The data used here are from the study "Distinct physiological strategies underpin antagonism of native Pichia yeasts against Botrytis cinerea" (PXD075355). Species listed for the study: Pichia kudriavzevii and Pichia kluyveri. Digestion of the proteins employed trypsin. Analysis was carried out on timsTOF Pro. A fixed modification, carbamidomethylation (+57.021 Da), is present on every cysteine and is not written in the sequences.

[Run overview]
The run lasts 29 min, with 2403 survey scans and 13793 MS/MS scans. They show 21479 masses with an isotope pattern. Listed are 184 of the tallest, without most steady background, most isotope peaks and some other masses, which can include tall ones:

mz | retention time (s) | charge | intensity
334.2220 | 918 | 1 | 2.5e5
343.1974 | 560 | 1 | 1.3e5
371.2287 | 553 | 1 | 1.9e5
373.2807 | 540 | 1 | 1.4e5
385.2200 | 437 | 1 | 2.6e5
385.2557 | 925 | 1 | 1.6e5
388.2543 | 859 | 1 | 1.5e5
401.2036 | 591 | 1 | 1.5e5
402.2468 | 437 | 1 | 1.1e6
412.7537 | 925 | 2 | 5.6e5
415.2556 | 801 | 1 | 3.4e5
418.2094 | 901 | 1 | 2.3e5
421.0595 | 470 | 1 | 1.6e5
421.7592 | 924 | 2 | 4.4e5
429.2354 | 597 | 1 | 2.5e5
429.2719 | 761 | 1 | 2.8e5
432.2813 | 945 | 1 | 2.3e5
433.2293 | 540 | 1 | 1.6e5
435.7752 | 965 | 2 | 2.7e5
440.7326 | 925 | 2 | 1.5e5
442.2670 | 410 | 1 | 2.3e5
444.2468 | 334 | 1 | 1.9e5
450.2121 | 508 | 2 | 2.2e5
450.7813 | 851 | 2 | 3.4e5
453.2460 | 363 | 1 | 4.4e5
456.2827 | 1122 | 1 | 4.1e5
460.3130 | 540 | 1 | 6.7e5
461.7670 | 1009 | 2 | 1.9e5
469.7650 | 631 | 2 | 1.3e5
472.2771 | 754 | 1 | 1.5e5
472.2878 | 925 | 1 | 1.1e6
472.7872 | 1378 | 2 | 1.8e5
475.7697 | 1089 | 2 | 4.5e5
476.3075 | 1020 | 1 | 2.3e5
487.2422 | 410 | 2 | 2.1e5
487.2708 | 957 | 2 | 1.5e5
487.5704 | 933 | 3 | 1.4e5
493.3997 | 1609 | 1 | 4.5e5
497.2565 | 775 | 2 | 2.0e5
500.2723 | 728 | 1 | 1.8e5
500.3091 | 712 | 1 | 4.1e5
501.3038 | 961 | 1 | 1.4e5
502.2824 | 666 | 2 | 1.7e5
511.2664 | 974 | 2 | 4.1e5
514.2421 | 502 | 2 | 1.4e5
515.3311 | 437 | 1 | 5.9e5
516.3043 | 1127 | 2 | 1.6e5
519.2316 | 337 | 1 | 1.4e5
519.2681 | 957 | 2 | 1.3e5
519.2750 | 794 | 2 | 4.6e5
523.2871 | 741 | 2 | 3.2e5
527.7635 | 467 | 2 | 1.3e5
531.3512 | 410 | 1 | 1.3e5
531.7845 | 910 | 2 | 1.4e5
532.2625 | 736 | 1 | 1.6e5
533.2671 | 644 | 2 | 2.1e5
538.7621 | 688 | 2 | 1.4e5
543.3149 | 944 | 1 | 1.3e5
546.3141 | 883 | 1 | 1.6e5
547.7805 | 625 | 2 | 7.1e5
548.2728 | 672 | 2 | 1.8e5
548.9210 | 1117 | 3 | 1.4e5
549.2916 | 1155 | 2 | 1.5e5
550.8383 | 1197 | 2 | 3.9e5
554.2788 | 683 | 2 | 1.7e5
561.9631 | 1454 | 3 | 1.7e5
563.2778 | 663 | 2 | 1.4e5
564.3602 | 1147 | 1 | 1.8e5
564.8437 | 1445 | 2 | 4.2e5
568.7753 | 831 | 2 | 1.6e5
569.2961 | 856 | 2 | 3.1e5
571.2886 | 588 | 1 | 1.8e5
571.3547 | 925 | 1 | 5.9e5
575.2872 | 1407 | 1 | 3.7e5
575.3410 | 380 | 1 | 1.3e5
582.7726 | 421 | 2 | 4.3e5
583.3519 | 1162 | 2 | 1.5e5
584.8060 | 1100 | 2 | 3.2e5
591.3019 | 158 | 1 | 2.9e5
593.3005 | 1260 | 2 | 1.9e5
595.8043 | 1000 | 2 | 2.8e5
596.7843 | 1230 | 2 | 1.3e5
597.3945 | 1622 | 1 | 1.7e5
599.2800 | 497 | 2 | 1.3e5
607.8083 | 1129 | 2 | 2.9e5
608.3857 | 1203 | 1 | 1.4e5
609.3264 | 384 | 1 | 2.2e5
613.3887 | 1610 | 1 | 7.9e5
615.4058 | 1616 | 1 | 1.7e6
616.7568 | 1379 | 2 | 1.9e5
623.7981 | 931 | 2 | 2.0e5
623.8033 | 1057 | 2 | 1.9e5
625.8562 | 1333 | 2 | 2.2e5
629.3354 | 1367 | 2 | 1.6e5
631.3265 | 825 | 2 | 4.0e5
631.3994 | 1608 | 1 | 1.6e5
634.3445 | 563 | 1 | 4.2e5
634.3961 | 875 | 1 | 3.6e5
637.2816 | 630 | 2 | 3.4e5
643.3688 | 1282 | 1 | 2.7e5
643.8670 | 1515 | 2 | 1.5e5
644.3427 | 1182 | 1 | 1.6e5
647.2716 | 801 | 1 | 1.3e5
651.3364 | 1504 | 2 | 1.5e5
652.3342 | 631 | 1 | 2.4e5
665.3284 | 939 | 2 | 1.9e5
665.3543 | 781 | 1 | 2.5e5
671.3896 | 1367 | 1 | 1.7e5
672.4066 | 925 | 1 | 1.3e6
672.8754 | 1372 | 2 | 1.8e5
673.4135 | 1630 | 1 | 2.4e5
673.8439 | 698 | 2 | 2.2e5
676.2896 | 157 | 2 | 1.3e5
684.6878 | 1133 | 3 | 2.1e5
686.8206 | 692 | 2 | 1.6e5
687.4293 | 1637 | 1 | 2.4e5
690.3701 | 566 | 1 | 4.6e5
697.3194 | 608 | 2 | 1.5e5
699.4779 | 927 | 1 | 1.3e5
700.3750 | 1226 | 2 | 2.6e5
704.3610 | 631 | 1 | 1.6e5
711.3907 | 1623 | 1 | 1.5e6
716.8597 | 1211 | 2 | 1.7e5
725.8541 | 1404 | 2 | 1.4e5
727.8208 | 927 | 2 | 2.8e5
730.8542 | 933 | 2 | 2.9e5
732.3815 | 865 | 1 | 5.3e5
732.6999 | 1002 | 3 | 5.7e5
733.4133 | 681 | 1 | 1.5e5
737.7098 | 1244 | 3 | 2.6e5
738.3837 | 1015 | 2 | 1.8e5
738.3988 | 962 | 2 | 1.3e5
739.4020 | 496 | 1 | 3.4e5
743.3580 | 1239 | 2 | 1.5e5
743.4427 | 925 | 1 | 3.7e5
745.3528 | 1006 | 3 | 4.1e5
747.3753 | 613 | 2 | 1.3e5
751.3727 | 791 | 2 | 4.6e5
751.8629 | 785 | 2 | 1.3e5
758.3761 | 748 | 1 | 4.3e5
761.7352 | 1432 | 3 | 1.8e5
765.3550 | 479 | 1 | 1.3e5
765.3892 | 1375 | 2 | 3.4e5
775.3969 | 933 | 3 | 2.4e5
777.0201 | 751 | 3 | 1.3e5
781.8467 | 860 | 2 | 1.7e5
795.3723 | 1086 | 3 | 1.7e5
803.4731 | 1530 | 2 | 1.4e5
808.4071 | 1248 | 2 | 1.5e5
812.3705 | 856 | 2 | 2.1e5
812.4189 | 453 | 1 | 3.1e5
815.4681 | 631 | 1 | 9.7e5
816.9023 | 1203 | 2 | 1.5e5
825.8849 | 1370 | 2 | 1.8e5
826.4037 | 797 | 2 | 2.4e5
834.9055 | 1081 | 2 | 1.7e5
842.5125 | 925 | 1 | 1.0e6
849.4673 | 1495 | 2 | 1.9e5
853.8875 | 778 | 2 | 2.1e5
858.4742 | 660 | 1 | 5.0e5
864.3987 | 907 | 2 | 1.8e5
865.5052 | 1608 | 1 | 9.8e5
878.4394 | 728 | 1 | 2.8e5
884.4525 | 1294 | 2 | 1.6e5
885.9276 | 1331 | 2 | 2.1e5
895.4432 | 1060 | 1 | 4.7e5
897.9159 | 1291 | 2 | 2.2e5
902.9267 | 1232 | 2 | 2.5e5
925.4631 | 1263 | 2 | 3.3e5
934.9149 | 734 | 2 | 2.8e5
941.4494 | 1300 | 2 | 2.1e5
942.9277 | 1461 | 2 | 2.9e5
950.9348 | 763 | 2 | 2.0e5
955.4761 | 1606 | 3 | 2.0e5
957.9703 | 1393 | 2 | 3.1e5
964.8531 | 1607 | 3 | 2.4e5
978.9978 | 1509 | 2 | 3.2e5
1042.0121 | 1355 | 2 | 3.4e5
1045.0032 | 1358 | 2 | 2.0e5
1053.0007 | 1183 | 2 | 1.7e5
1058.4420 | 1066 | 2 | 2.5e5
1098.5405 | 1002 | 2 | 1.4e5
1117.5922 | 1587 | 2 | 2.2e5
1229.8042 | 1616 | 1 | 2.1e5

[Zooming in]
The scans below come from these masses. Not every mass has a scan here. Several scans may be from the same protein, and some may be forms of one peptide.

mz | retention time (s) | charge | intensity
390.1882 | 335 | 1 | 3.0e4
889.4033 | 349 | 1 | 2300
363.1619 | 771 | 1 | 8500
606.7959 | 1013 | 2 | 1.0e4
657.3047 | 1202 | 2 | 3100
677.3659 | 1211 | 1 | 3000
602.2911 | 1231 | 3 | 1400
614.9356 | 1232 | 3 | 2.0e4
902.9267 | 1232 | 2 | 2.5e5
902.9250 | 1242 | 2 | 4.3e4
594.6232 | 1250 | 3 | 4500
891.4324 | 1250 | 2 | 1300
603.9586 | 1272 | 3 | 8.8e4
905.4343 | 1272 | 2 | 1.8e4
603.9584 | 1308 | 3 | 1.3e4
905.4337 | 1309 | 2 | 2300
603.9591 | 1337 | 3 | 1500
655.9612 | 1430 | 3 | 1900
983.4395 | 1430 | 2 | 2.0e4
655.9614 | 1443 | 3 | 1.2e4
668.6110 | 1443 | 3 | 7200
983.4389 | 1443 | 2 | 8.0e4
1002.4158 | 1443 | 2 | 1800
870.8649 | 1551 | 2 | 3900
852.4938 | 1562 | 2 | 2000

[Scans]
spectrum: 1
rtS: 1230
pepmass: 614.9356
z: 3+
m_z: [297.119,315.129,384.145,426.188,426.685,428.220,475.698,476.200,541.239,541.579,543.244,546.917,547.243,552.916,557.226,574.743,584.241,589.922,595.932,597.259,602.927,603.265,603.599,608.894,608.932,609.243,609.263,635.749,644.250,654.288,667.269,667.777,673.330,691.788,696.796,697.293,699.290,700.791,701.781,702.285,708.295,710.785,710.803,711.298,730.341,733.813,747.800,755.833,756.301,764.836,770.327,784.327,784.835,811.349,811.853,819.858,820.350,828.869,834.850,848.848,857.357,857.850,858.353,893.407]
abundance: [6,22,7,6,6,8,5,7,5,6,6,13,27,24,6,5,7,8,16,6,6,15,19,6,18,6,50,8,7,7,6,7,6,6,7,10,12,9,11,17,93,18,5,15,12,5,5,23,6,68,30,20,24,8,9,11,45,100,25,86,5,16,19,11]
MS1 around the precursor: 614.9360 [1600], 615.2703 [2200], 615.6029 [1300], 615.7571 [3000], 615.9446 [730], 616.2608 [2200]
Leading candidate: GEQLGENLAYGYSFEK with a calcium ion in place of two protons (+37.947 Da) (unlocalised)
Confidence: weak, 40%
Other contenders: none
From: SCP domain-containing protein (CAS74_000890, A0A1Z8JVK7), if the peptide is right
Identified fragments: 828.869 y14++, 708.295 y12++, 764.836 y13++, 609.263 precursor-NH3+++, 820.350 y14-NH3++, 552.916 y14+++, 755.833 y13-H2O++, 315.129 b3+, 608.932 precursor-H2O+++, 730.341 y6+, 699.290 y12-H2O++, 819.858 y14-H2O++, 893.407 y7+, 428.220 b4+, 673.330 y5+, 297.119 b3-H2O+

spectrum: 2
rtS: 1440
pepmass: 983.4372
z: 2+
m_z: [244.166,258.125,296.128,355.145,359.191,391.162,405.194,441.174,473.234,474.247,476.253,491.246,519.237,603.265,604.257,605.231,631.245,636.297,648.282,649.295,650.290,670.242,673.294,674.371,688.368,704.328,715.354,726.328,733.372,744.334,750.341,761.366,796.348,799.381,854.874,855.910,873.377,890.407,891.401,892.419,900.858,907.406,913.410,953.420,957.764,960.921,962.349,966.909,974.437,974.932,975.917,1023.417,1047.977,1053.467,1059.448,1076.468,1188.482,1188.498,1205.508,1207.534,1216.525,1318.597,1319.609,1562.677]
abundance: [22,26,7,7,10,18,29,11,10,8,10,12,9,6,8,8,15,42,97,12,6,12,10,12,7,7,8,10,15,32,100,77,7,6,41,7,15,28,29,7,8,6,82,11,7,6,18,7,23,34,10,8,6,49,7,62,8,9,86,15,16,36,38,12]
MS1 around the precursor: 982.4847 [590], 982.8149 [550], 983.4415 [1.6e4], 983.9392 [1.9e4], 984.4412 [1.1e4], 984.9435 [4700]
Leading candidate: AWFNEIEYYNYNDPK
Confidence: very strong, 99%
Other contenders: none
From: SCP domain-containing protein (CAS74_000890, A0A1Z8JVK7)
Identified fragments: 750.341 y6+, 648.282 b5+, 1205.508 y9+, 913.410 y7+, 761.366 b6+, 1076.468 y8+, 1053.467 b8+, 636.297 y5+, 854.874 y13++, 1319.609 y10+ 13C, 1318.597 y10+, 974.932 precursor-NH3++, 744.334 b6-NH3+, 405.194 b3+, 890.407 b7+, 258.125 b2+, 974.437 precursor-H2O++, 244.166 y2+, 391.162 int FNE, 1216.525 b9+, 873.377 b7-NH3+, 631.245 b5-NH3+, 441.174 int YYN, 359.191 y3+, 473.234 y4+, 519.237 b4+, 1188.482 y9-NH3+, 1059.448 y8-NH3+, 603.265 y9++

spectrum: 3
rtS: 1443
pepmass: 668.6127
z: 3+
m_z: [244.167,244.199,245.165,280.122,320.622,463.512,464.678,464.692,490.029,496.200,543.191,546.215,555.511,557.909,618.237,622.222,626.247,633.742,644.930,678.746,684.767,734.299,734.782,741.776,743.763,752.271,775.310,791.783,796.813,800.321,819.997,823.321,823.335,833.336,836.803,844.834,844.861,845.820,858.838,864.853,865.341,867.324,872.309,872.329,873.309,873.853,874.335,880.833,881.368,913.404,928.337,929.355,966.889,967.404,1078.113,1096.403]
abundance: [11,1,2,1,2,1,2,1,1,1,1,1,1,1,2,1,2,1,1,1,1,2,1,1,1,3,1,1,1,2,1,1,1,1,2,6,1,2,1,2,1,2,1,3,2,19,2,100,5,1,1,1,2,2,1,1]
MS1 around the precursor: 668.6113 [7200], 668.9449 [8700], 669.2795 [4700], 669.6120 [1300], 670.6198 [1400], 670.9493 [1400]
Compared with scan 2, the neutral mass is about 37.96 Da heavier. Recurring here: that scan's y2+ and y7+. Moved by the same mass, divided by the ion's charge: scan 2's y13++ to 873.853.
Leading candidate: AWFNEIEYYNYNDPK + a calcium ion in place of two protons (+37.947 Da) (site open)
Confidence: strong, 90%
Other contenders: none
From: SCP domain-containing protein (CAS74_000890, A0A1Z8JVK7)
Identified fragments: 873.853 y13++, 244.167 y2+, 800.321 y12++, 966.889 y14++, 864.853 y13-H2O++, 734.299 y11-H2O++, 734.782 y11-NH3++, 865.341 y13-NH3++, 928.337 b7+, 622.222 y9++, 644.930 y14+++, 913.404 y7+

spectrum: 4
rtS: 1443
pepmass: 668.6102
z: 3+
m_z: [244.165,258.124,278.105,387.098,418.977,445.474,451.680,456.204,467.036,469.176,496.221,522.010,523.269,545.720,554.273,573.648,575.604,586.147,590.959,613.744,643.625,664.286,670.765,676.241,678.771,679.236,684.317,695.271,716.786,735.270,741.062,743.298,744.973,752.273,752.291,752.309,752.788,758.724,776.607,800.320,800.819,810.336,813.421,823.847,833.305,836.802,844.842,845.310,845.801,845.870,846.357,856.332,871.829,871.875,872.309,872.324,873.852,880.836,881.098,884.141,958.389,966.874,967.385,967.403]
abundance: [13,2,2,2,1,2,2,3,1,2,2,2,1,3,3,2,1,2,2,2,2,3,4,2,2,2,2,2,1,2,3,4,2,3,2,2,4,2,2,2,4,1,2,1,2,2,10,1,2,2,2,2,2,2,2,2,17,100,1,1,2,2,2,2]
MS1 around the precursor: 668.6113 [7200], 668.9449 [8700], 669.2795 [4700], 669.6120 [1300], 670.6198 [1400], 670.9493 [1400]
Leading candidate: AWFNEIEYYNYNDPK with a calcium ion in place of two protons (+37.947 Da) (unlocalised)
Confidence: weak, 40%
Other contenders: none
From: SCP domain-containing protein (CAS74_000890, A0A1Z8JVK7), if the peptide is right
Identified fragments: 873.852 y13++, 244.165 y2+, 743.298 y11++, 800.819 y12++ 13C, 456.204 y4-NH3+, 800.320 y12++, 678.771 y10++, 958.389 y14-NH3++, 258.124 b2+, 966.874 y14++

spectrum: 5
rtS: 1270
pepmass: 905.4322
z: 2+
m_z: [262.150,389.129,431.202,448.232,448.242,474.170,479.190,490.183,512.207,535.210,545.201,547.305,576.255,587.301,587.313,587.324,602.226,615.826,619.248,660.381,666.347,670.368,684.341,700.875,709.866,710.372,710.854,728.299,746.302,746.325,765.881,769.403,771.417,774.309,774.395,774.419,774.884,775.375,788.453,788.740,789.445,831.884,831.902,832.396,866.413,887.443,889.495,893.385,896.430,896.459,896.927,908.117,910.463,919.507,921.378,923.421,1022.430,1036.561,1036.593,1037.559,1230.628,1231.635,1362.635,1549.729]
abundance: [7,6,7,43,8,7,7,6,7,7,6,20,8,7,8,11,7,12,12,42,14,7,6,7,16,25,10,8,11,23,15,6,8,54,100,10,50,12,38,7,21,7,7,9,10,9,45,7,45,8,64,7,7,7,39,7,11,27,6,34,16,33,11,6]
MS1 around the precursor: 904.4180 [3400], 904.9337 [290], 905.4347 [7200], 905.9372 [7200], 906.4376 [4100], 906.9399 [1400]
Leading candidate: FDESTGHFTQLVWSR
Confidence: very strong, 99%
Other contenders: none
From: SCP domain-containing protein (CAS74_000890, A0A1Z8JVK7)
Identified fragments: 774.395 y13++, 896.927 precursor-NH3++, 774.309 b7+, 889.495 y7+, 896.430 precursor-H2O++, 448.232 y3+, 660.381 y5+, 921.378 b8+, 788.453 y6+, 1037.559 y8+ 13C, 1036.561 y8+, 710.372 y12++ 13C, 547.305 y4+, 1230.628 y10+, 709.866 y12++, 765.881 y13-NH3++, 666.347 y11++, 615.826 y10++, 1362.635 b12+, 1022.430 b9+, 771.417 y6-NH3+, 587.313 y9++, 431.202 y3-NH3+, 893.385 a8+, 831.902 y14++, 262.150 y2+

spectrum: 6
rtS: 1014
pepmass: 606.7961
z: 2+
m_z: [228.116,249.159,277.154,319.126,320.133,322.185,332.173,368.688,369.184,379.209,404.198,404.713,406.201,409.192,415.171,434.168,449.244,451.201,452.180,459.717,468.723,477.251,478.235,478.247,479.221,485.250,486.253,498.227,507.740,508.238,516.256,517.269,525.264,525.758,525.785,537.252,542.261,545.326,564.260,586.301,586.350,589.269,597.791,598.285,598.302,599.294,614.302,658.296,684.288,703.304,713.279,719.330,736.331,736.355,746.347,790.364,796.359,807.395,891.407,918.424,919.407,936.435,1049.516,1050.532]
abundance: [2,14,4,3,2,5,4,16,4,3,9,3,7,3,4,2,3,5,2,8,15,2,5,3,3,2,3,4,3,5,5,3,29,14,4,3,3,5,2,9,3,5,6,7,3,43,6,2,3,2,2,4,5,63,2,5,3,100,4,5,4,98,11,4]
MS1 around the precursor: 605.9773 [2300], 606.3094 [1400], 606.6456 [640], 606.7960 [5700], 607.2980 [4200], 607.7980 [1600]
Leading candidate: YLEAHNYFR
Confidence: very strong, 99%
Other contenders: none
From: SCP domain-containing protein (CAS74_000890, A0A1Z8JVK7)
Identified fragments: 807.395 y6+, 936.435 y7+, 736.355 y5+, 599.294 y4+, 525.264 y8++, 468.723 y7++, 249.159 a2+, 1049.516 y8+, 586.301 a5+, 404.198 y6++, 459.717 y7-H2O++, 406.201 b3+, 598.285 precursor-NH3++, 597.791 precursor-H2O++, 614.302 b5+, 790.364 y6-NH3+, 322.185 y2+, 918.424 y7-H2O+, 516.256 y8-H2O++, 891.407 b7+, 277.154 b2+, 719.330 y5-NH3+, 919.407 y7-NH3+, 415.171 int HNY, 485.250 y3+

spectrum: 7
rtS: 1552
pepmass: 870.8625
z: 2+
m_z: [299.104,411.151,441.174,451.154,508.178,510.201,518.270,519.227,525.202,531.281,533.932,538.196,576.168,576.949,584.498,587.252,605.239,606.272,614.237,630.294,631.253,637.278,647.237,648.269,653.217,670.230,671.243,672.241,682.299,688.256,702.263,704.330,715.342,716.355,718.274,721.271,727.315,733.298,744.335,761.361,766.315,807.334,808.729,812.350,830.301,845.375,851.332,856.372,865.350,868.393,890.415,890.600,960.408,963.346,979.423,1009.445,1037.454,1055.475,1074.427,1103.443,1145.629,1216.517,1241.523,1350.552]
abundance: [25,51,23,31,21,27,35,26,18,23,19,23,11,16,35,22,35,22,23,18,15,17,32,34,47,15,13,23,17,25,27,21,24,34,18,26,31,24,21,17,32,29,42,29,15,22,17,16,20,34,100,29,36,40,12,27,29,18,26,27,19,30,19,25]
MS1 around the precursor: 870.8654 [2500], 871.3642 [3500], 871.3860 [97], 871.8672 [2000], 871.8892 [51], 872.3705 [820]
Compared with scan 2, the neutral mass is about 225.15 Da lighter. The peaks in common include that scan's b4+, b5+, b6+, b7+ and b9+. Moved by the same mass: that scan's y5+ to 411.151 (y3+ here), y6+ to 525.202 (y4+ here), y7+ to 688.256 (y5+ here), y8+ to 851.332 (y6+ here).
Leading candidate: AWFNEIEYYNYND
Confidence: very strong, 99%
Other contenders: none
From: SCP domain-containing protein (CAS74_000890, A0A1Z8JVK7)
Identified fragments: 890.415 b7+, 411.151 y3+, 963.346 y7-NH3+, 648.269 b5+, 1216.517 b9+, 519.227 b4+, 688.256 y5+, 441.174 int YYN, 744.335 b6-NH3+, 525.202 y4+, 761.361 b6+, 851.332 y6+, 631.253 b5-NH3+, 671.243 y5-NH3+

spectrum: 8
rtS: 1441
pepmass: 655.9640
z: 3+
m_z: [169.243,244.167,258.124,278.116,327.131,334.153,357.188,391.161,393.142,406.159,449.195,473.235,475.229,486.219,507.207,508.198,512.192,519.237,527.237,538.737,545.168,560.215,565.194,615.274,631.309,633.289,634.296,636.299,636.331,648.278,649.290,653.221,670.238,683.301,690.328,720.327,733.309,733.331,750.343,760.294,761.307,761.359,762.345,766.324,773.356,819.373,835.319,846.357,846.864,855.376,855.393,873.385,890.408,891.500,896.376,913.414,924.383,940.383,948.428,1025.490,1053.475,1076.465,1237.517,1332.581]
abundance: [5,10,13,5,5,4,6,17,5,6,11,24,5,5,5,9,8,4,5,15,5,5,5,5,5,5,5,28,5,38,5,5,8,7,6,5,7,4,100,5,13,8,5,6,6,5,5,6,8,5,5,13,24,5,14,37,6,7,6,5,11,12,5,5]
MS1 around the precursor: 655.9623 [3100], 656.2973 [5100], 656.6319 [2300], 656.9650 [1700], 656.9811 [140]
The same neutral mass as scan 2, at another charge and at about the same time. Recurring here: that scan's b7+, b8+, y2+, y4+, y5+, y6+, y7+ and y8+.
Leading candidate: AWFNEIEYYNYNDPK
Confidence: very strong, 99%
Other contenders: none
From: SCP domain-containing protein (CAS74_000890, A0A1Z8JVK7)
Identified fragments: 750.343 y6+, 648.278 b5+, 913.414 y7+, 636.299 y5+, 473.235 y4+, 890.408 b7+, 391.161 int FNE, 538.737 y8++, 896.376 y7-NH3+, 258.124 b2+, 873.385 b7-NH3+, 1076.465 y8+, 1053.475 b8+, 244.167 y2+, 761.359 b6+, 846.864 y13-NH3++ 13C, 733.309 y6-NH3+, 846.357 y13-NH3++, 278.116 int YN, 486.219 int NEIE, 327.131 int NDP, 393.142 int YND, 519.237 b4+, 334.153 int WF

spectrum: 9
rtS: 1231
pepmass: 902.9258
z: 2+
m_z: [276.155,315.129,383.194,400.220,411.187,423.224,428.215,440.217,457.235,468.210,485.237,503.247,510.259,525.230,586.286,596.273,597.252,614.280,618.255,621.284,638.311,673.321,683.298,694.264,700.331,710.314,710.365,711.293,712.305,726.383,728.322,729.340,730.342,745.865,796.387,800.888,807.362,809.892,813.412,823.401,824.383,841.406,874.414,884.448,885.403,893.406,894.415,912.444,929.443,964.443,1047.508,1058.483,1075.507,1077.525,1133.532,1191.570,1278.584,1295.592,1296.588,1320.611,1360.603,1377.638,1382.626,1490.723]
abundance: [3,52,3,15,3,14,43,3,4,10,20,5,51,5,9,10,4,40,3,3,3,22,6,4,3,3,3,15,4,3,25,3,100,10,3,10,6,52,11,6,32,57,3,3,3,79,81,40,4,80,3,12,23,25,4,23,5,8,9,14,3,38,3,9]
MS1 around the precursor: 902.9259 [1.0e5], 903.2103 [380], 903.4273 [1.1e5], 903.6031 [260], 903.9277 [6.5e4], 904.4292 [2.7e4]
Leading candidate: GEQLGENLAYGYSFEK
Confidence: very strong, 99%
Other contenders: none
From: SCP domain-containing protein (CAS74_000890, A0A1Z8JVK7)
Identified fragments: 730.342 y6+, 894.415 precursor-NH3++, 964.443 y8+, 893.406 y7+, 841.406 b8+, 809.892 y14++, 315.129 b3+, 510.259 y4+, 428.215 b4+, 614.280 b6+, 912.444 b9+, 1377.638 y12+, 824.383 b8-NH3+, 1077.525 y9+, 728.322 b7+, 1075.507 b10+, 1191.570 y10+, 673.321 y5+, 485.237 b5+, 400.220 a4+, 711.293 b7-NH3+, 1320.611 y11+, 423.224 y3+, 1058.483 b10-NH3+, 813.412 a8+, 800.888 y14-H2O++, 596.273 b6-H2O+, 745.865 y13++, 468.210 b5-NH3+, 1490.723 y13+, 586.286 a6+, 1296.588 b12+ 13C, 1295.592 b12+, 823.401 b8-H2O+, 597.252 b6-NH3+, 700.331 a7+, 276.155 y2+, 874.414 y15++, 1047.508 a10+, 411.187 b4-NH3+, 884.448 a9+, 1382.626 b13+, 710.314 b7-H2O+, 1360.603 y12-NH3+

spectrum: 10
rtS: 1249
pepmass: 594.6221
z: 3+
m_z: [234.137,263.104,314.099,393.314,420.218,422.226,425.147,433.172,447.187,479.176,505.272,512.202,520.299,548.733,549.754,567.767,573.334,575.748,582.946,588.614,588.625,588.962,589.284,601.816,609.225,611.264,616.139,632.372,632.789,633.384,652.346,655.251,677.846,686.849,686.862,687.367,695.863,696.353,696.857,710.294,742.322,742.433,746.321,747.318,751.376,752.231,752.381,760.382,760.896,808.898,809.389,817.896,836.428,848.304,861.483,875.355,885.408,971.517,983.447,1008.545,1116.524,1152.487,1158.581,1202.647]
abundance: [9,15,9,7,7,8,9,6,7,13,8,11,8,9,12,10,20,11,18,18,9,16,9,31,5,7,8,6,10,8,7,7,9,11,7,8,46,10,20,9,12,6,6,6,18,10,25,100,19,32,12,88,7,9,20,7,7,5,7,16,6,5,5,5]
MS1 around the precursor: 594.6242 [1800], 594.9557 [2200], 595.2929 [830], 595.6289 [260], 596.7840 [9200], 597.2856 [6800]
Leading candidate: FDESTGHFTQLVWSK
Confidence: very strong, 99%
Other contenders: none
From: a variant or close relative of SCP domain-containing protein (CAS74_000890, A0A1Z8JVK7)
Identified fragments: 760.382 y13++, 817.896 y14++, 695.863 y12++, 808.898 y14-H2O++, 601.816 y10++, 861.483 y7+, 588.614 precursor-H2O+++, 751.376 y13-H2O++, 1008.545 y8+, 263.104 b2+, 479.176 b4+, 809.389 y14-NH3++, 686.849 y12-H2O++, 575.748 b10++, 652.346 y11++, 420.218 y3+, 632.372 y5+, 742.433 y6-H2O+, 1202.647 y10+

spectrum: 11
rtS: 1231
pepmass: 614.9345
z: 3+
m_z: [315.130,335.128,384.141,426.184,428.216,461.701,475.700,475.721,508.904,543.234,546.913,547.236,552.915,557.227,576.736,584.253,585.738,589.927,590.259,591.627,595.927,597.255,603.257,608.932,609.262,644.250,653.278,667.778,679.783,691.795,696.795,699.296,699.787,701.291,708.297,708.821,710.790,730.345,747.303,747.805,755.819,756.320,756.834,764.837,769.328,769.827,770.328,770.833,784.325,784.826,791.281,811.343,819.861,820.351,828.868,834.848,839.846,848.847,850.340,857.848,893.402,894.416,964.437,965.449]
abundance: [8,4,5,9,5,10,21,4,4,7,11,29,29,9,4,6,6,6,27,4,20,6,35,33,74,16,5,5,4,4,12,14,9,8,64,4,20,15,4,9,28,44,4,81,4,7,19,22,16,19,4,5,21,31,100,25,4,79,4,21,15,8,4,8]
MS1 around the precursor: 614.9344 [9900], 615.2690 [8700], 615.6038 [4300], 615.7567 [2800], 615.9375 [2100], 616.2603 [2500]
Leading candidate: GEQLGENLAYGYSFEK with a calcium ion in place of two protons (+37.947 Da); the site is not settled
Confidence: weak, 40%
Other contenders: none
From: SCP domain-containing protein (CAS74_000890, A0A1Z8JVK7), if the peptide is right
Identified fragments: 828.868 y14++, 764.837 y13++, 609.262 precursor-NH3+++, 708.297 y12++, 756.320 y13-NH3++, 608.932 precursor-H2O+++, 820.351 y14-NH3++, 552.915 y14+++, 819.861 y14-H2O++, 595.927 y15+++, 730.345 y6+, 893.402 y7+, 699.296 y12-H2O++, 699.787 y12-NH3++, 315.130 b3+, 428.216 b4+, 964.437 y8+, 679.783 y11++

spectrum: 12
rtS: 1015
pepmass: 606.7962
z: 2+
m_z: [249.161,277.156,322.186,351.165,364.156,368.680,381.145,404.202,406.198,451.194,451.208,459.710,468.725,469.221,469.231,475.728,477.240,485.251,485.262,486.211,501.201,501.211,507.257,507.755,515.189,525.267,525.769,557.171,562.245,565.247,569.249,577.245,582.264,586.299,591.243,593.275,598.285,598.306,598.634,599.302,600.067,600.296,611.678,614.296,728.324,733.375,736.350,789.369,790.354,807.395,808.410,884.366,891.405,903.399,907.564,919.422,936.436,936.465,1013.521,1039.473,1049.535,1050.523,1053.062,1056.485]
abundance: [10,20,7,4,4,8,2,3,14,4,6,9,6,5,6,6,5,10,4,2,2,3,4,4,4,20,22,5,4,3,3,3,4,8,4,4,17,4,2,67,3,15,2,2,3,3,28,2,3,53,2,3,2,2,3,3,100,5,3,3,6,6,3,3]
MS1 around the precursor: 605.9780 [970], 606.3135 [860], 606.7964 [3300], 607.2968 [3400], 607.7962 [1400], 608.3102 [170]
The same precursor as scan 6 and at about the same time. The peaks in common include that scan's y4+, y5+, y6+, y6++, y7+, y7++, y8+ and y8++.
Leading candidate: YLEAHNYFR
Confidence: very strong, 99%
Other contenders: none
From: SCP domain-containing protein (CAS74_000890, A0A1Z8JVK7)
Identified fragments: 936.436 y7+, 599.302 y4+, 807.395 y6+, 736.350 y5+, 525.769 y8++ 13C, 525.267 y8++, 277.156 b2+, 598.285 precursor-NH3++, 406.198 b3+, 249.161 a2+, 485.251 y3+, 459.710 y7-H2O++, 368.680 y5++, 586.299 a5+, 322.186 y2+, 469.231 y7++ 13C, 468.725 y7++, 1049.535 y8+, 477.240 b4+, 562.245 int HNYF, 582.264 y4-NH3+, 404.202 y6++, 919.422 y7-NH3+, 790.354 y6-NH3+, 728.324 b6+, 486.211 int AHNY, 614.296 b5+, 891.405 b7+

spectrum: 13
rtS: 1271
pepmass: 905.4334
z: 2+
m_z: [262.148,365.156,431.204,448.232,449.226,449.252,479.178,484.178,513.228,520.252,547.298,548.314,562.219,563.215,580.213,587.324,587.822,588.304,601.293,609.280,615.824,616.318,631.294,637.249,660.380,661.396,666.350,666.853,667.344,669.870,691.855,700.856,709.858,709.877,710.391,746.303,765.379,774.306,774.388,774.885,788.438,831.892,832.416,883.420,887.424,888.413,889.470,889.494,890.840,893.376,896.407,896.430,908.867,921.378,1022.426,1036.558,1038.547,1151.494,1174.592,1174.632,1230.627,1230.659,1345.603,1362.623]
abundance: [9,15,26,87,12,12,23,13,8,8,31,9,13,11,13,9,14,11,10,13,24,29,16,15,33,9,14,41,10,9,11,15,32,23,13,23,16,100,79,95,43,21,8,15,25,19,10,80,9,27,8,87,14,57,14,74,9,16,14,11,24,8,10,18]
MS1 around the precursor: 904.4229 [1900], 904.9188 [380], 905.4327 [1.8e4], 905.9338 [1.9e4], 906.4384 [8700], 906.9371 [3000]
The same precursor as scan 5 and at about the same time. Recurring here: that scan's y7+, y8+, y10+, y10++, y11++, y12++, y13++ and y14++.
Leading candidate: FDESTGHFTQLVWSR
Confidence: very strong, 99%
Other contenders: none
From: SCP domain-containing protein (CAS74_000890, A0A1Z8JVK7)
Identified fragments: 774.306 b7+, 774.885 y13++ 13C, 896.430 precursor-H2O++, 448.232 y3+, 889.494 y7+, 774.388 y13++, 1036.558 y8+, 921.378 b8+, 788.438 y6+, 660.380 y5+, 709.858 y12++, 547.298 y4+, 893.376 a8+, 431.204 y3-NH3+, 1230.627 y10+, 615.824 y10++, 479.178 b4+, 831.892 y14++, 1362.623 b12+, 765.379 y13-H2O++, 700.856 y12-H2O++, 637.249 b6+, 666.350 y11++, 1022.426 b9+, 562.219 b5-H2O+, 1345.603 b12-NH3+, 262.148 y2+

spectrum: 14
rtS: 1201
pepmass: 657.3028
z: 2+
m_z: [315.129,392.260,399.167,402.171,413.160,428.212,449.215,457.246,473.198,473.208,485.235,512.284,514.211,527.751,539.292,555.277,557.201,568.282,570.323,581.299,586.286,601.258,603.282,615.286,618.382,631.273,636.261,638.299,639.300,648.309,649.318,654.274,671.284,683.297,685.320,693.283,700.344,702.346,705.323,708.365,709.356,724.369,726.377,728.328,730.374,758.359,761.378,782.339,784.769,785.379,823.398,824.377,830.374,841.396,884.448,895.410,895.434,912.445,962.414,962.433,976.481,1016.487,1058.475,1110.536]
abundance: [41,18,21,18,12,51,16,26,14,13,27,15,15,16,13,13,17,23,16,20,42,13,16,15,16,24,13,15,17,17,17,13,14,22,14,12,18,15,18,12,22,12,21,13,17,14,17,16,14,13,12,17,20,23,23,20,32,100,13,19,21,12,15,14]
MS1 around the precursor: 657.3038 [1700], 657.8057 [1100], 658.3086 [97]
Against scan 9, this peptide measures about 491.25 Da lighter. Shared peaks include scan 9's b3+, b4+, b5+, b7+, b8+ and b9+. Shifted by that mass: that scan's y7+ to 402.171 (y3+ here), y8+ to 473.198 (y4+ here), y9+ to 586.286 (y5+ here).
Leading candidate: GEQLGENLAYGY
Confidence: very strong, 98%
Other contenders: none
From: SCP domain-containing protein (CAS74_000890, A0A1Z8JVK7)
Identified fragments: 912.445 b9+, 428.212 b4+, 586.286 y5+, 315.129 b3+, 485.235 b5+, 841.396 b8+, 884.448 a9+, 683.297 y6-NH3+, 895.410 b9-NH3+, 402.171 y3+, 824.377 b8-NH3+, 648.309 precursor-H2O++, 1058.475 b10-NH3+, 473.198 y4+, 728.328 b7+, 823.398 b8-H2O+

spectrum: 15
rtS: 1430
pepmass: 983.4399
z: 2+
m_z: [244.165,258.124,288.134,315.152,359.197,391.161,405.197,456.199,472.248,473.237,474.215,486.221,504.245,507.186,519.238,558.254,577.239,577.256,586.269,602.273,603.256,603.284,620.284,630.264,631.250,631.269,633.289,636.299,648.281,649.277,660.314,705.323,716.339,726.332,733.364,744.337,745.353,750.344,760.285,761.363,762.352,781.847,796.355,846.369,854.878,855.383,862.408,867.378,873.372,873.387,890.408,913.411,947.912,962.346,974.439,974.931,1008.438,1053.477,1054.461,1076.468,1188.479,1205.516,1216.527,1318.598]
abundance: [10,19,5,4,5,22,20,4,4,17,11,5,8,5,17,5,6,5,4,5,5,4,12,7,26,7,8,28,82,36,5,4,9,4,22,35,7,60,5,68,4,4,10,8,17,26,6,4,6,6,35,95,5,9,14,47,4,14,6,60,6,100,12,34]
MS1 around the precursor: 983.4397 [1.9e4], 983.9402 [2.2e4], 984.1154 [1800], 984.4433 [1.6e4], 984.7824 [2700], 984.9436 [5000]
The same neutral mass as scan 8, at another charge and at about the same time. Shared peaks include that scan's b7+, b8+, y2+, y4+, y5+, y6+, y7+ and y8+.
Leading candidate: AWFNEIEYYNYNDPK
Confidence: very strong, 99%
Other contenders: none
From: SCP domain-containing protein (CAS74_000890, A0A1Z8JVK7)
Identified fragments: 1205.516 y9+, 913.411 y7+, 648.281 b5+, 761.363 b6+, 750.344 y6+, 1076.468 y8+, 974.931 precursor-NH3++, 744.337 b6-NH3+, 890.408 b7+, 1318.598 y10+, 636.299 y5+, 855.383 y13++ 13C, 631.250 b5-NH3+, 733.364 a6+, 391.161 int FNE, 405.197 b3+, 258.124 b2+, 473.237 y4+, 519.238 b4+, 854.878 y13++, 974.439 precursor-H2O++, 1053.477 b8+, 1216.527 b9+, 620.284 a5+, 244.165 y2+, 846.369 y13-NH3++, 504.245 int FNEI, 630.264 b5-H2O+, 577.239 int WFNE, 873.372 b7-NH3+, 862.408 a7+, 1188.479 y9-NH3+, 603.256 y9++, 359.197 y3+, 486.221 int NEIE, 507.186 int NYND, 947.912 y14++

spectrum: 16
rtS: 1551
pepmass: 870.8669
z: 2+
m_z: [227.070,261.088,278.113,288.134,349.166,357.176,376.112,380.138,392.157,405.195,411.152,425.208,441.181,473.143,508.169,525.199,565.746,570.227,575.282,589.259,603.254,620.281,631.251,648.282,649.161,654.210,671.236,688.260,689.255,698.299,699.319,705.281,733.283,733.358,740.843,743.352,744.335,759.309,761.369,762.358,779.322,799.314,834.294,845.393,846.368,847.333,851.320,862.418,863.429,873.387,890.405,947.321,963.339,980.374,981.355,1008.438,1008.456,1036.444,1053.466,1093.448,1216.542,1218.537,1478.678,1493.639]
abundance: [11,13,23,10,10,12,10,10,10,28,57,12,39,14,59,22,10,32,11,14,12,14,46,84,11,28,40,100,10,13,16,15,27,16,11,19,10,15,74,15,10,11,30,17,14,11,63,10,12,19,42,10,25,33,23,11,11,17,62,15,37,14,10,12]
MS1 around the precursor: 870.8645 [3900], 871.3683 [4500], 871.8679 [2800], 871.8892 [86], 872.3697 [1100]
The same precursor as scan 7 and at about the same time. Recurring here: scan 7's b5+, b6+, b7+, b9+, y3+, y4+, y5+ and y6+.
Leading candidate: AWFNEIEYYNYND
Confidence: very strong, 99%
Other contenders: none
From: SCP domain-containing protein (CAS74_000890, A0A1Z8JVK7)
Identified fragments: 688.260 y5+, 648.282 b5+, 761.369 b6+, 851.320 y6+, 1053.466 b8+, 508.169 y4-NH3+, 411.152 y3+, 631.251 b5-NH3+, 890.405 b7+, 671.236 y5-NH3+, 441.181 int YYN, 1216.542 b9+, 980.374 y7+, 834.294 y6-NH3+, 405.195 b3+, 963.339 y7-NH3+, 278.113 int YN, 525.199 y4+, 873.387 b7-NH3+, 743.352 b6-H2O+, 1036.444 b8-NH3+, 1093.448 y8+, 620.281 a5+, 1493.639 b11+, 357.176 int NEI, 862.418 a7+, 744.335 b6-NH3+, 392.157 int NYN

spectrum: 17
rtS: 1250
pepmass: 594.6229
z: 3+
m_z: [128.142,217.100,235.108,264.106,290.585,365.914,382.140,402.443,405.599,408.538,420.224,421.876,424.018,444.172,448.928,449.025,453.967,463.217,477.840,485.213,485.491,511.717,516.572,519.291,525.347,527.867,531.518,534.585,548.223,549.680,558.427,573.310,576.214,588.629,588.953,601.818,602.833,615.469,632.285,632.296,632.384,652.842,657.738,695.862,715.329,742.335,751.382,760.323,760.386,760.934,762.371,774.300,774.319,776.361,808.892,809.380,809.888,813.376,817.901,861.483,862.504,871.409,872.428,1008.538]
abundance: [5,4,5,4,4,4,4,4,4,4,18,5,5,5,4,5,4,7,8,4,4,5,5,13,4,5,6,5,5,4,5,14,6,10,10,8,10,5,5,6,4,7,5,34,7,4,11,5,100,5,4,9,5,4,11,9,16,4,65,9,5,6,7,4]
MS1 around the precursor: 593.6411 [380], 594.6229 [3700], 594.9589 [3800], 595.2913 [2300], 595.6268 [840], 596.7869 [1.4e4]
The same precursor as scan 10 and at about the same time. Recurring here: that scan's y3+, y5+, y7+, y8+, y10++, y12++, y13++ and y14++.
Leading candidate: FDESTGHFTQLVWSK
Confidence: very strong, 99%
Other contenders: none
From: a variant or close relative of SCP domain-containing protein (CAS74_000890, A0A1Z8JVK7)
Identified fragments: 760.386 y13++, 817.901 y14++, 695.862 y12++, 420.224 y3+, 809.888 b14-H2O++ 13C, 573.310 y9++, 519.291 y4+, 751.382 y13-H2O++, 808.892 y14-H2O++, 588.953 precursor-NH3+++, 588.629 precursor-H2O+++, 861.483 y7+, 774.300 b7+, 809.380 b14-H2O++, 601.818 y10++, 235.108 a2+, 632.285 b11++, 511.717 b9++, 632.384 y5+, 1008.538 y8+

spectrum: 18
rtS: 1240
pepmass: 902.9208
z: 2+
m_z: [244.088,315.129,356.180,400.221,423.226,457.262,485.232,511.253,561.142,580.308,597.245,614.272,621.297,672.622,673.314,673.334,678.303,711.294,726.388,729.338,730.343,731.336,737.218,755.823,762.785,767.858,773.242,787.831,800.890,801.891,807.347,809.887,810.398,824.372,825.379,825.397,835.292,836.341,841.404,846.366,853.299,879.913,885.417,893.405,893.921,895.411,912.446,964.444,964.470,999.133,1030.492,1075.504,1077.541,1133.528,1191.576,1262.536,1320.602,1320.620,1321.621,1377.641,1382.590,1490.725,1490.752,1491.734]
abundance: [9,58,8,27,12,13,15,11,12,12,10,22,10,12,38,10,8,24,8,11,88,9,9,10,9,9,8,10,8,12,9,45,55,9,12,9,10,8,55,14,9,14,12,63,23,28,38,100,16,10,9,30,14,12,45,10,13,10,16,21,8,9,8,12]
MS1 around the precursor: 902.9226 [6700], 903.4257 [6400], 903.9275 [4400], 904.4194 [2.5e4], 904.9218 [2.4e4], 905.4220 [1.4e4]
Same precursor as scan 9 and at about the same time. Recurring here: that scan's y7+, y8+, y9+, y10+, y11+, y12+, y13+ and y14++.
Leading candidate: GEQLGENLAYGYSFEK
Confidence: very strong, 99%
Other contenders: none
From: SCP domain-containing protein (CAS74_000890, A0A1Z8JVK7)
Identified fragments: 964.444 y8+, 730.343 y6+, 893.405 y7+, 315.129 b3+, 841.404 b8+, 1191.576 y10+, 809.887 y14++, 673.314 y5+, 912.446 b9+, 1075.504 b10+, 895.411 b9-NH3+, 711.294 b7-NH3+, 893.921 precursor-H2O++, 614.272 b6+, 1377.641 y12+, 485.232 b5+, 1077.541 y9+, 1320.602 y11+, 423.226 y3+, 1491.734 y13+ 13C, 597.245 b6-NH3+, 824.372 b8-NH3+, 1490.725 y13+, 800.890 y14-H2O++

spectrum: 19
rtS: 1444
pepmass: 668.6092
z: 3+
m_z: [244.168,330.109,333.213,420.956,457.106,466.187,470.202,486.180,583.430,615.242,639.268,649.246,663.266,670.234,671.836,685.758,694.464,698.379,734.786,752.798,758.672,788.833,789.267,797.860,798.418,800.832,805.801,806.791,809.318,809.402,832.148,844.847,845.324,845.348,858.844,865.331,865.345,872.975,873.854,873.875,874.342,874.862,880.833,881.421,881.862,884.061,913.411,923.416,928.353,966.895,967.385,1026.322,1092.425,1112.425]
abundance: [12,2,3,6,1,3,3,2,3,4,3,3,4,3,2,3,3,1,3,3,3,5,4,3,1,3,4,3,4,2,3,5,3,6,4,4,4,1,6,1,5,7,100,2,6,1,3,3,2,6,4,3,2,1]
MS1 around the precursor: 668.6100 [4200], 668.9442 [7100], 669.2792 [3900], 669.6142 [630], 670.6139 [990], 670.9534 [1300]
Leading candidate: AWFNEIEYYNYNDPK + a calcium ion in place of two protons (+37.947 Da) (site open)
Confidence: weak, 40%
Other contenders: none
From: SCP domain-containing protein (CAS74_000890, A0A1Z8JVK7), if the peptide is right
Identified fragments: 244.168 y2+, 966.895 y14++, 873.854 y13++, 865.345 y13-NH3++, 734.786 y11-NH3++, 913.411 y7+, 928.353 b7+

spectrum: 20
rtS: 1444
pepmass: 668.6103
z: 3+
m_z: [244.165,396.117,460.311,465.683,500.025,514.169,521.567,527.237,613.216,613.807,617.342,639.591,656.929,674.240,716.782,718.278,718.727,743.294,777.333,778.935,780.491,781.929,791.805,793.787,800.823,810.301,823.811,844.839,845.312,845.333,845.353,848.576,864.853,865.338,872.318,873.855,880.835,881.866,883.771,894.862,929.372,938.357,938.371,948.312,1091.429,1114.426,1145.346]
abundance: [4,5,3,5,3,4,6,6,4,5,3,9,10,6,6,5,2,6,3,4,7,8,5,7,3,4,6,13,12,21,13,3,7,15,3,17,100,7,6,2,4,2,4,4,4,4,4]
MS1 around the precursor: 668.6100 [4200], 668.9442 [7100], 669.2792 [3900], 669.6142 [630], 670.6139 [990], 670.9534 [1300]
Leading candidate: AWFNEIEYYNYNDPK, carrying a calcium ion in place of two protons (+37.947 Da) at an undetermined site
Confidence: weak, 40%
Other contenders: none
From: SCP domain-containing protein (CAS74_000890, A0A1Z8JVK7), if the peptide is right
Identified fragments: 873.855 y13++, 865.338 y13-NH3++, 864.853 y13-H2O++, 743.294 y11++, 674.240 y5+, 791.805 y12-NH3++, 613.216 y9-H2O++, 1114.426 y8+, 244.165 y2+

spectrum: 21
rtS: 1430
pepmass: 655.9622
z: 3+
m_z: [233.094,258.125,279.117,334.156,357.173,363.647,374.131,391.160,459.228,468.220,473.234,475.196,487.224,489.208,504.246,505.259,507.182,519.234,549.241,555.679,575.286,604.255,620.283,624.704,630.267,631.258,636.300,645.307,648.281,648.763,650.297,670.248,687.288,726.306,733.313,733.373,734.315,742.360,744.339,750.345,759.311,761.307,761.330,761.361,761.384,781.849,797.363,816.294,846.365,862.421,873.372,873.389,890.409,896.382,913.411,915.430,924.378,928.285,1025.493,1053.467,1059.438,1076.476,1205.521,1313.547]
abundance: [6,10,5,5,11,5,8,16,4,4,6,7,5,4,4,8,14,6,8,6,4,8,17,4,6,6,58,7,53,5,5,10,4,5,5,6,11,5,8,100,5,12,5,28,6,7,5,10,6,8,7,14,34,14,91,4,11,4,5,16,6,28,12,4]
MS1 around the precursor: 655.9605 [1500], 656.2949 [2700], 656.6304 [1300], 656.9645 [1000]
Same neutral mass as scan 15, in a different charge state and at about the same time. Recurring here: that scan's b7+, b8+, y4+, y5+, y6+, y7+, y8+ and y9+.
Leading candidate: AWFNEIEYYNYNDPK
Confidence: very strong, 99%
Other contenders: none
From: SCP domain-containing protein (CAS74_000890, A0A1Z8JVK7)
Identified fragments: 750.345 y6+, 913.411 y7+, 636.300 y5+, 648.281 b5+, 890.409 b7+, 761.361 b6+, 1076.476 y8+, 620.283 a5+, 391.160 int FNE, 1053.467 b8+, 896.382 y7-NH3+, 507.182 int NYND, 1205.521 y9+, 258.125 b2+, 744.339 b6-NH3+, 873.372 b7-NH3+, 1059.438 y8-NH3+, 733.373 a6+, 631.258 b5-NH3+, 846.365 y13-NH3++, 630.267 b5-H2O+, 519.234 b4+, 473.234 y4+, 334.156 int WF, 733.313 y6-NH3+, 504.246 int FNEI, 1313.547 b10-NH3+

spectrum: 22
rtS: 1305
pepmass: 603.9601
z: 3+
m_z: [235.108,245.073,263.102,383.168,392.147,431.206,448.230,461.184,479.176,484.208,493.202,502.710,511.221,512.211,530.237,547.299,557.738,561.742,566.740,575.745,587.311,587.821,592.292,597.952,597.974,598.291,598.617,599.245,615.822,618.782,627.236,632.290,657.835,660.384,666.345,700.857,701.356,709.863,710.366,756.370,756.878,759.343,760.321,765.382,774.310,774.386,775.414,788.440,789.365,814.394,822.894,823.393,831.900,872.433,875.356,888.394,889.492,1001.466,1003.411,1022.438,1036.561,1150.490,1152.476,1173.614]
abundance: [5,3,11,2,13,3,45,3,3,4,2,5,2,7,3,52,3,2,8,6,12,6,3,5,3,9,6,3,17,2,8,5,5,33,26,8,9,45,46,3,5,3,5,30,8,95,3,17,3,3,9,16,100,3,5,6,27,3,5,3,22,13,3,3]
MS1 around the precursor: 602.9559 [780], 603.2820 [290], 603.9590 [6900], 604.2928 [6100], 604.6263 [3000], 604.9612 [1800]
Same neutral mass as scan 13, at another charge. Shared peaks include that scan's y6+, y7+, y8+, y10++, y11++, y12++, y13++ and y14++.
Leading candidate: FDESTGHFTQLVWSR
Confidence: very strong, 99%
Other contenders: none
From: SCP domain-containing protein (CAS74_000890, A0A1Z8JVK7)
Identified fragments: 831.900 y14++, 774.386 y13++, 547.299 y4+, 710.366 y12++ 13C, 709.863 y12++, 448.230 y3+, 660.384 y5+, 765.382 y13-H2O++, 889.492 y7+, 666.345 y11++, 1036.561 y8+, 615.822 y10++, 788.440 y6+, 823.393 y14-NH3++, 392.147 b3+, 1150.490 b10+, 587.311 y9++, 263.102 b2+, 701.356 y12-NH3++, 822.894 y14-H2O++, 598.291 precursor-NH3+++, 566.740 b10-H2O++, 700.857 y12-H2O++, 774.310 b7+, 575.745 b10++, 235.108 a2+, 597.952 precursor-H2O+++, 632.290 b11++, 657.835 y11-NH3++, 502.710 b9-H2O++, 431.206 y3-NH3+, 1173.614 y9+, 1022.438 b9+, 461.184 b8++, 479.176 b4+, 383.168 int STGH

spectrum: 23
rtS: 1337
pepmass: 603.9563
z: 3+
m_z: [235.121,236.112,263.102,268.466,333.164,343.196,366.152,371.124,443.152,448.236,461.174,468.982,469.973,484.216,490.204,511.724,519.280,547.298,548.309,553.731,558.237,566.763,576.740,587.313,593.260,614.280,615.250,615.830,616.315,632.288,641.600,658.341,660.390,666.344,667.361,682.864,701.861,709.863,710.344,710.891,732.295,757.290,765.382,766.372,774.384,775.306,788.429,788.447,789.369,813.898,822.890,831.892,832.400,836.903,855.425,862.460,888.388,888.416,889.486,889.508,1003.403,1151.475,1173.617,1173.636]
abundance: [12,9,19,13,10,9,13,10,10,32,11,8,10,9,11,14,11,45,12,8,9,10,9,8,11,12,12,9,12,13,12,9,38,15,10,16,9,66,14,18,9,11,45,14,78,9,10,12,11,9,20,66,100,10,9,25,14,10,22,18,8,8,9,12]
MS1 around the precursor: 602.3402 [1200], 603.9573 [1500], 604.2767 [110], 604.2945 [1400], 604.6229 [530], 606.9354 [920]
Same neutral mass as scan 5, at another charge. The peaks in common include that scan's y6+, y7+, y9++, y10++, y11++, y12++, y13++ and y14++.
Leading candidate: FDESTGHFTQLVWSR
Confidence: very strong, 99%
Other contenders: none
From: SCP domain-containing protein (CAS74_000890, A0A1Z8JVK7)
Identified fragments: 832.400 y14++ 13C, 774.384 y13++, 831.892 y14++, 709.863 y12++, 765.382 y13-H2O++, 547.298 y4+, 660.390 y5+, 448.236 y3+, 889.486 y7+, 822.890 y14-H2O++, 263.102 b2+, 666.344 y11++, 511.724 b9++, 632.288 b11++, 788.447 y6+, 461.174 b4-H2O+, 343.196 int TQL, 1173.617 y9+, 615.830 y10++, 587.313 y9++

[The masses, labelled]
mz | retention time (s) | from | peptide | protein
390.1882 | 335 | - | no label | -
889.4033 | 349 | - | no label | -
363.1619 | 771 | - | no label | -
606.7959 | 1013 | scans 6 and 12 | YLEAHNYFR | SCP domain-containing protein (A0A1Z8JVK7)
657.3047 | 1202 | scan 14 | GEQLGENLAYGY | SCP domain-containing protein (A0A1Z8JVK7)
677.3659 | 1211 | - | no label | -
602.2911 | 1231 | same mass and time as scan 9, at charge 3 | GEQLGENLAYGYSFEK | SCP domain-containing protein (A0A1Z8JVK7)
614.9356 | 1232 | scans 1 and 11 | GEQLGENLAYGYSFEK and a calcium ion in place of two protons (+37.947 Da), position not fixed by the fragments (only a guess) | SCP domain-containing protein (A0A1Z8JVK7), if the peptide is right
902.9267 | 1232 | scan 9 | GEQLGENLAYGYSFEK | SCP domain-containing protein (A0A1Z8JVK7)
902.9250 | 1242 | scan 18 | GEQLGENLAYGYSFEK | SCP domain-containing protein (A0A1Z8JVK7)
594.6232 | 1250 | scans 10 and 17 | FDESTGHFTQLVWSK | a variant or close relative of SCP domain-containing protein (A0A1Z8JVK7)
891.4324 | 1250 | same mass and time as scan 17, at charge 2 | FDESTGHFTQLVWSK | a variant or close relative of SCP domain-containing protein (A0A1Z8JVK7)
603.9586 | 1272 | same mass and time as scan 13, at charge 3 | FDESTGHFTQLVWSR | SCP domain-containing protein (A0A1Z8JVK7)
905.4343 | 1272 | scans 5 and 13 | FDESTGHFTQLVWSR | SCP domain-containing protein (A0A1Z8JVK7)
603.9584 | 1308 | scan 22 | FDESTGHFTQLVWSR | SCP domain-containing protein (A0A1Z8JVK7)
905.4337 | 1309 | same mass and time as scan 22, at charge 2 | FDESTGHFTQLVWSR | SCP domain-containing protein (A0A1Z8JVK7)
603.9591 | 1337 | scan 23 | FDESTGHFTQLVWSR | SCP domain-containing protein (A0A1Z8JVK7)
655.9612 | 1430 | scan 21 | AWFNEIEYYNYNDPK | SCP domain-containing protein (A0A1Z8JVK7)
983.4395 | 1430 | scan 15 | AWFNEIEYYNYNDPK | SCP domain-containing protein (A0A1Z8JVK7)
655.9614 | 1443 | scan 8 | AWFNEIEYYNYNDPK | SCP domain-containing protein (A0A1Z8JVK7)
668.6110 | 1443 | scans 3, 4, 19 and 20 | AWFNEIEYYNYNDPK, carrying a calcium ion in place of two protons (+37.947 Da) at an undetermined site | SCP domain-containing protein (A0A1Z8JVK7)
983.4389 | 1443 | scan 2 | AWFNEIEYYNYNDPK | SCP domain-containing protein (A0A1Z8JVK7)
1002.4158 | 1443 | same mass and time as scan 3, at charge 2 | AWFNEIEYYNYNDPK, carrying a calcium ion in place of two protons (+37.947 Da) at an undetermined site | SCP domain-containing protein (A0A1Z8JVK7)
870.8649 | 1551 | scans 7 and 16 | AWFNEIEYYNYND | SCP domain-containing protein (A0A1Z8JVK7)
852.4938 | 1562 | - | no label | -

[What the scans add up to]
- Scans 2, 3, 5, 6, 7, 8, 9, 10, 12, 13, 14, 15, 16, 17, 18, 21, 22 and 23: 7 peptides of SCP domain-containing protein (CAS74_000890, A0A1Z8JVK7) or of its close relatives. Scans 1, 4, 11, 19 and 20 may belong here too.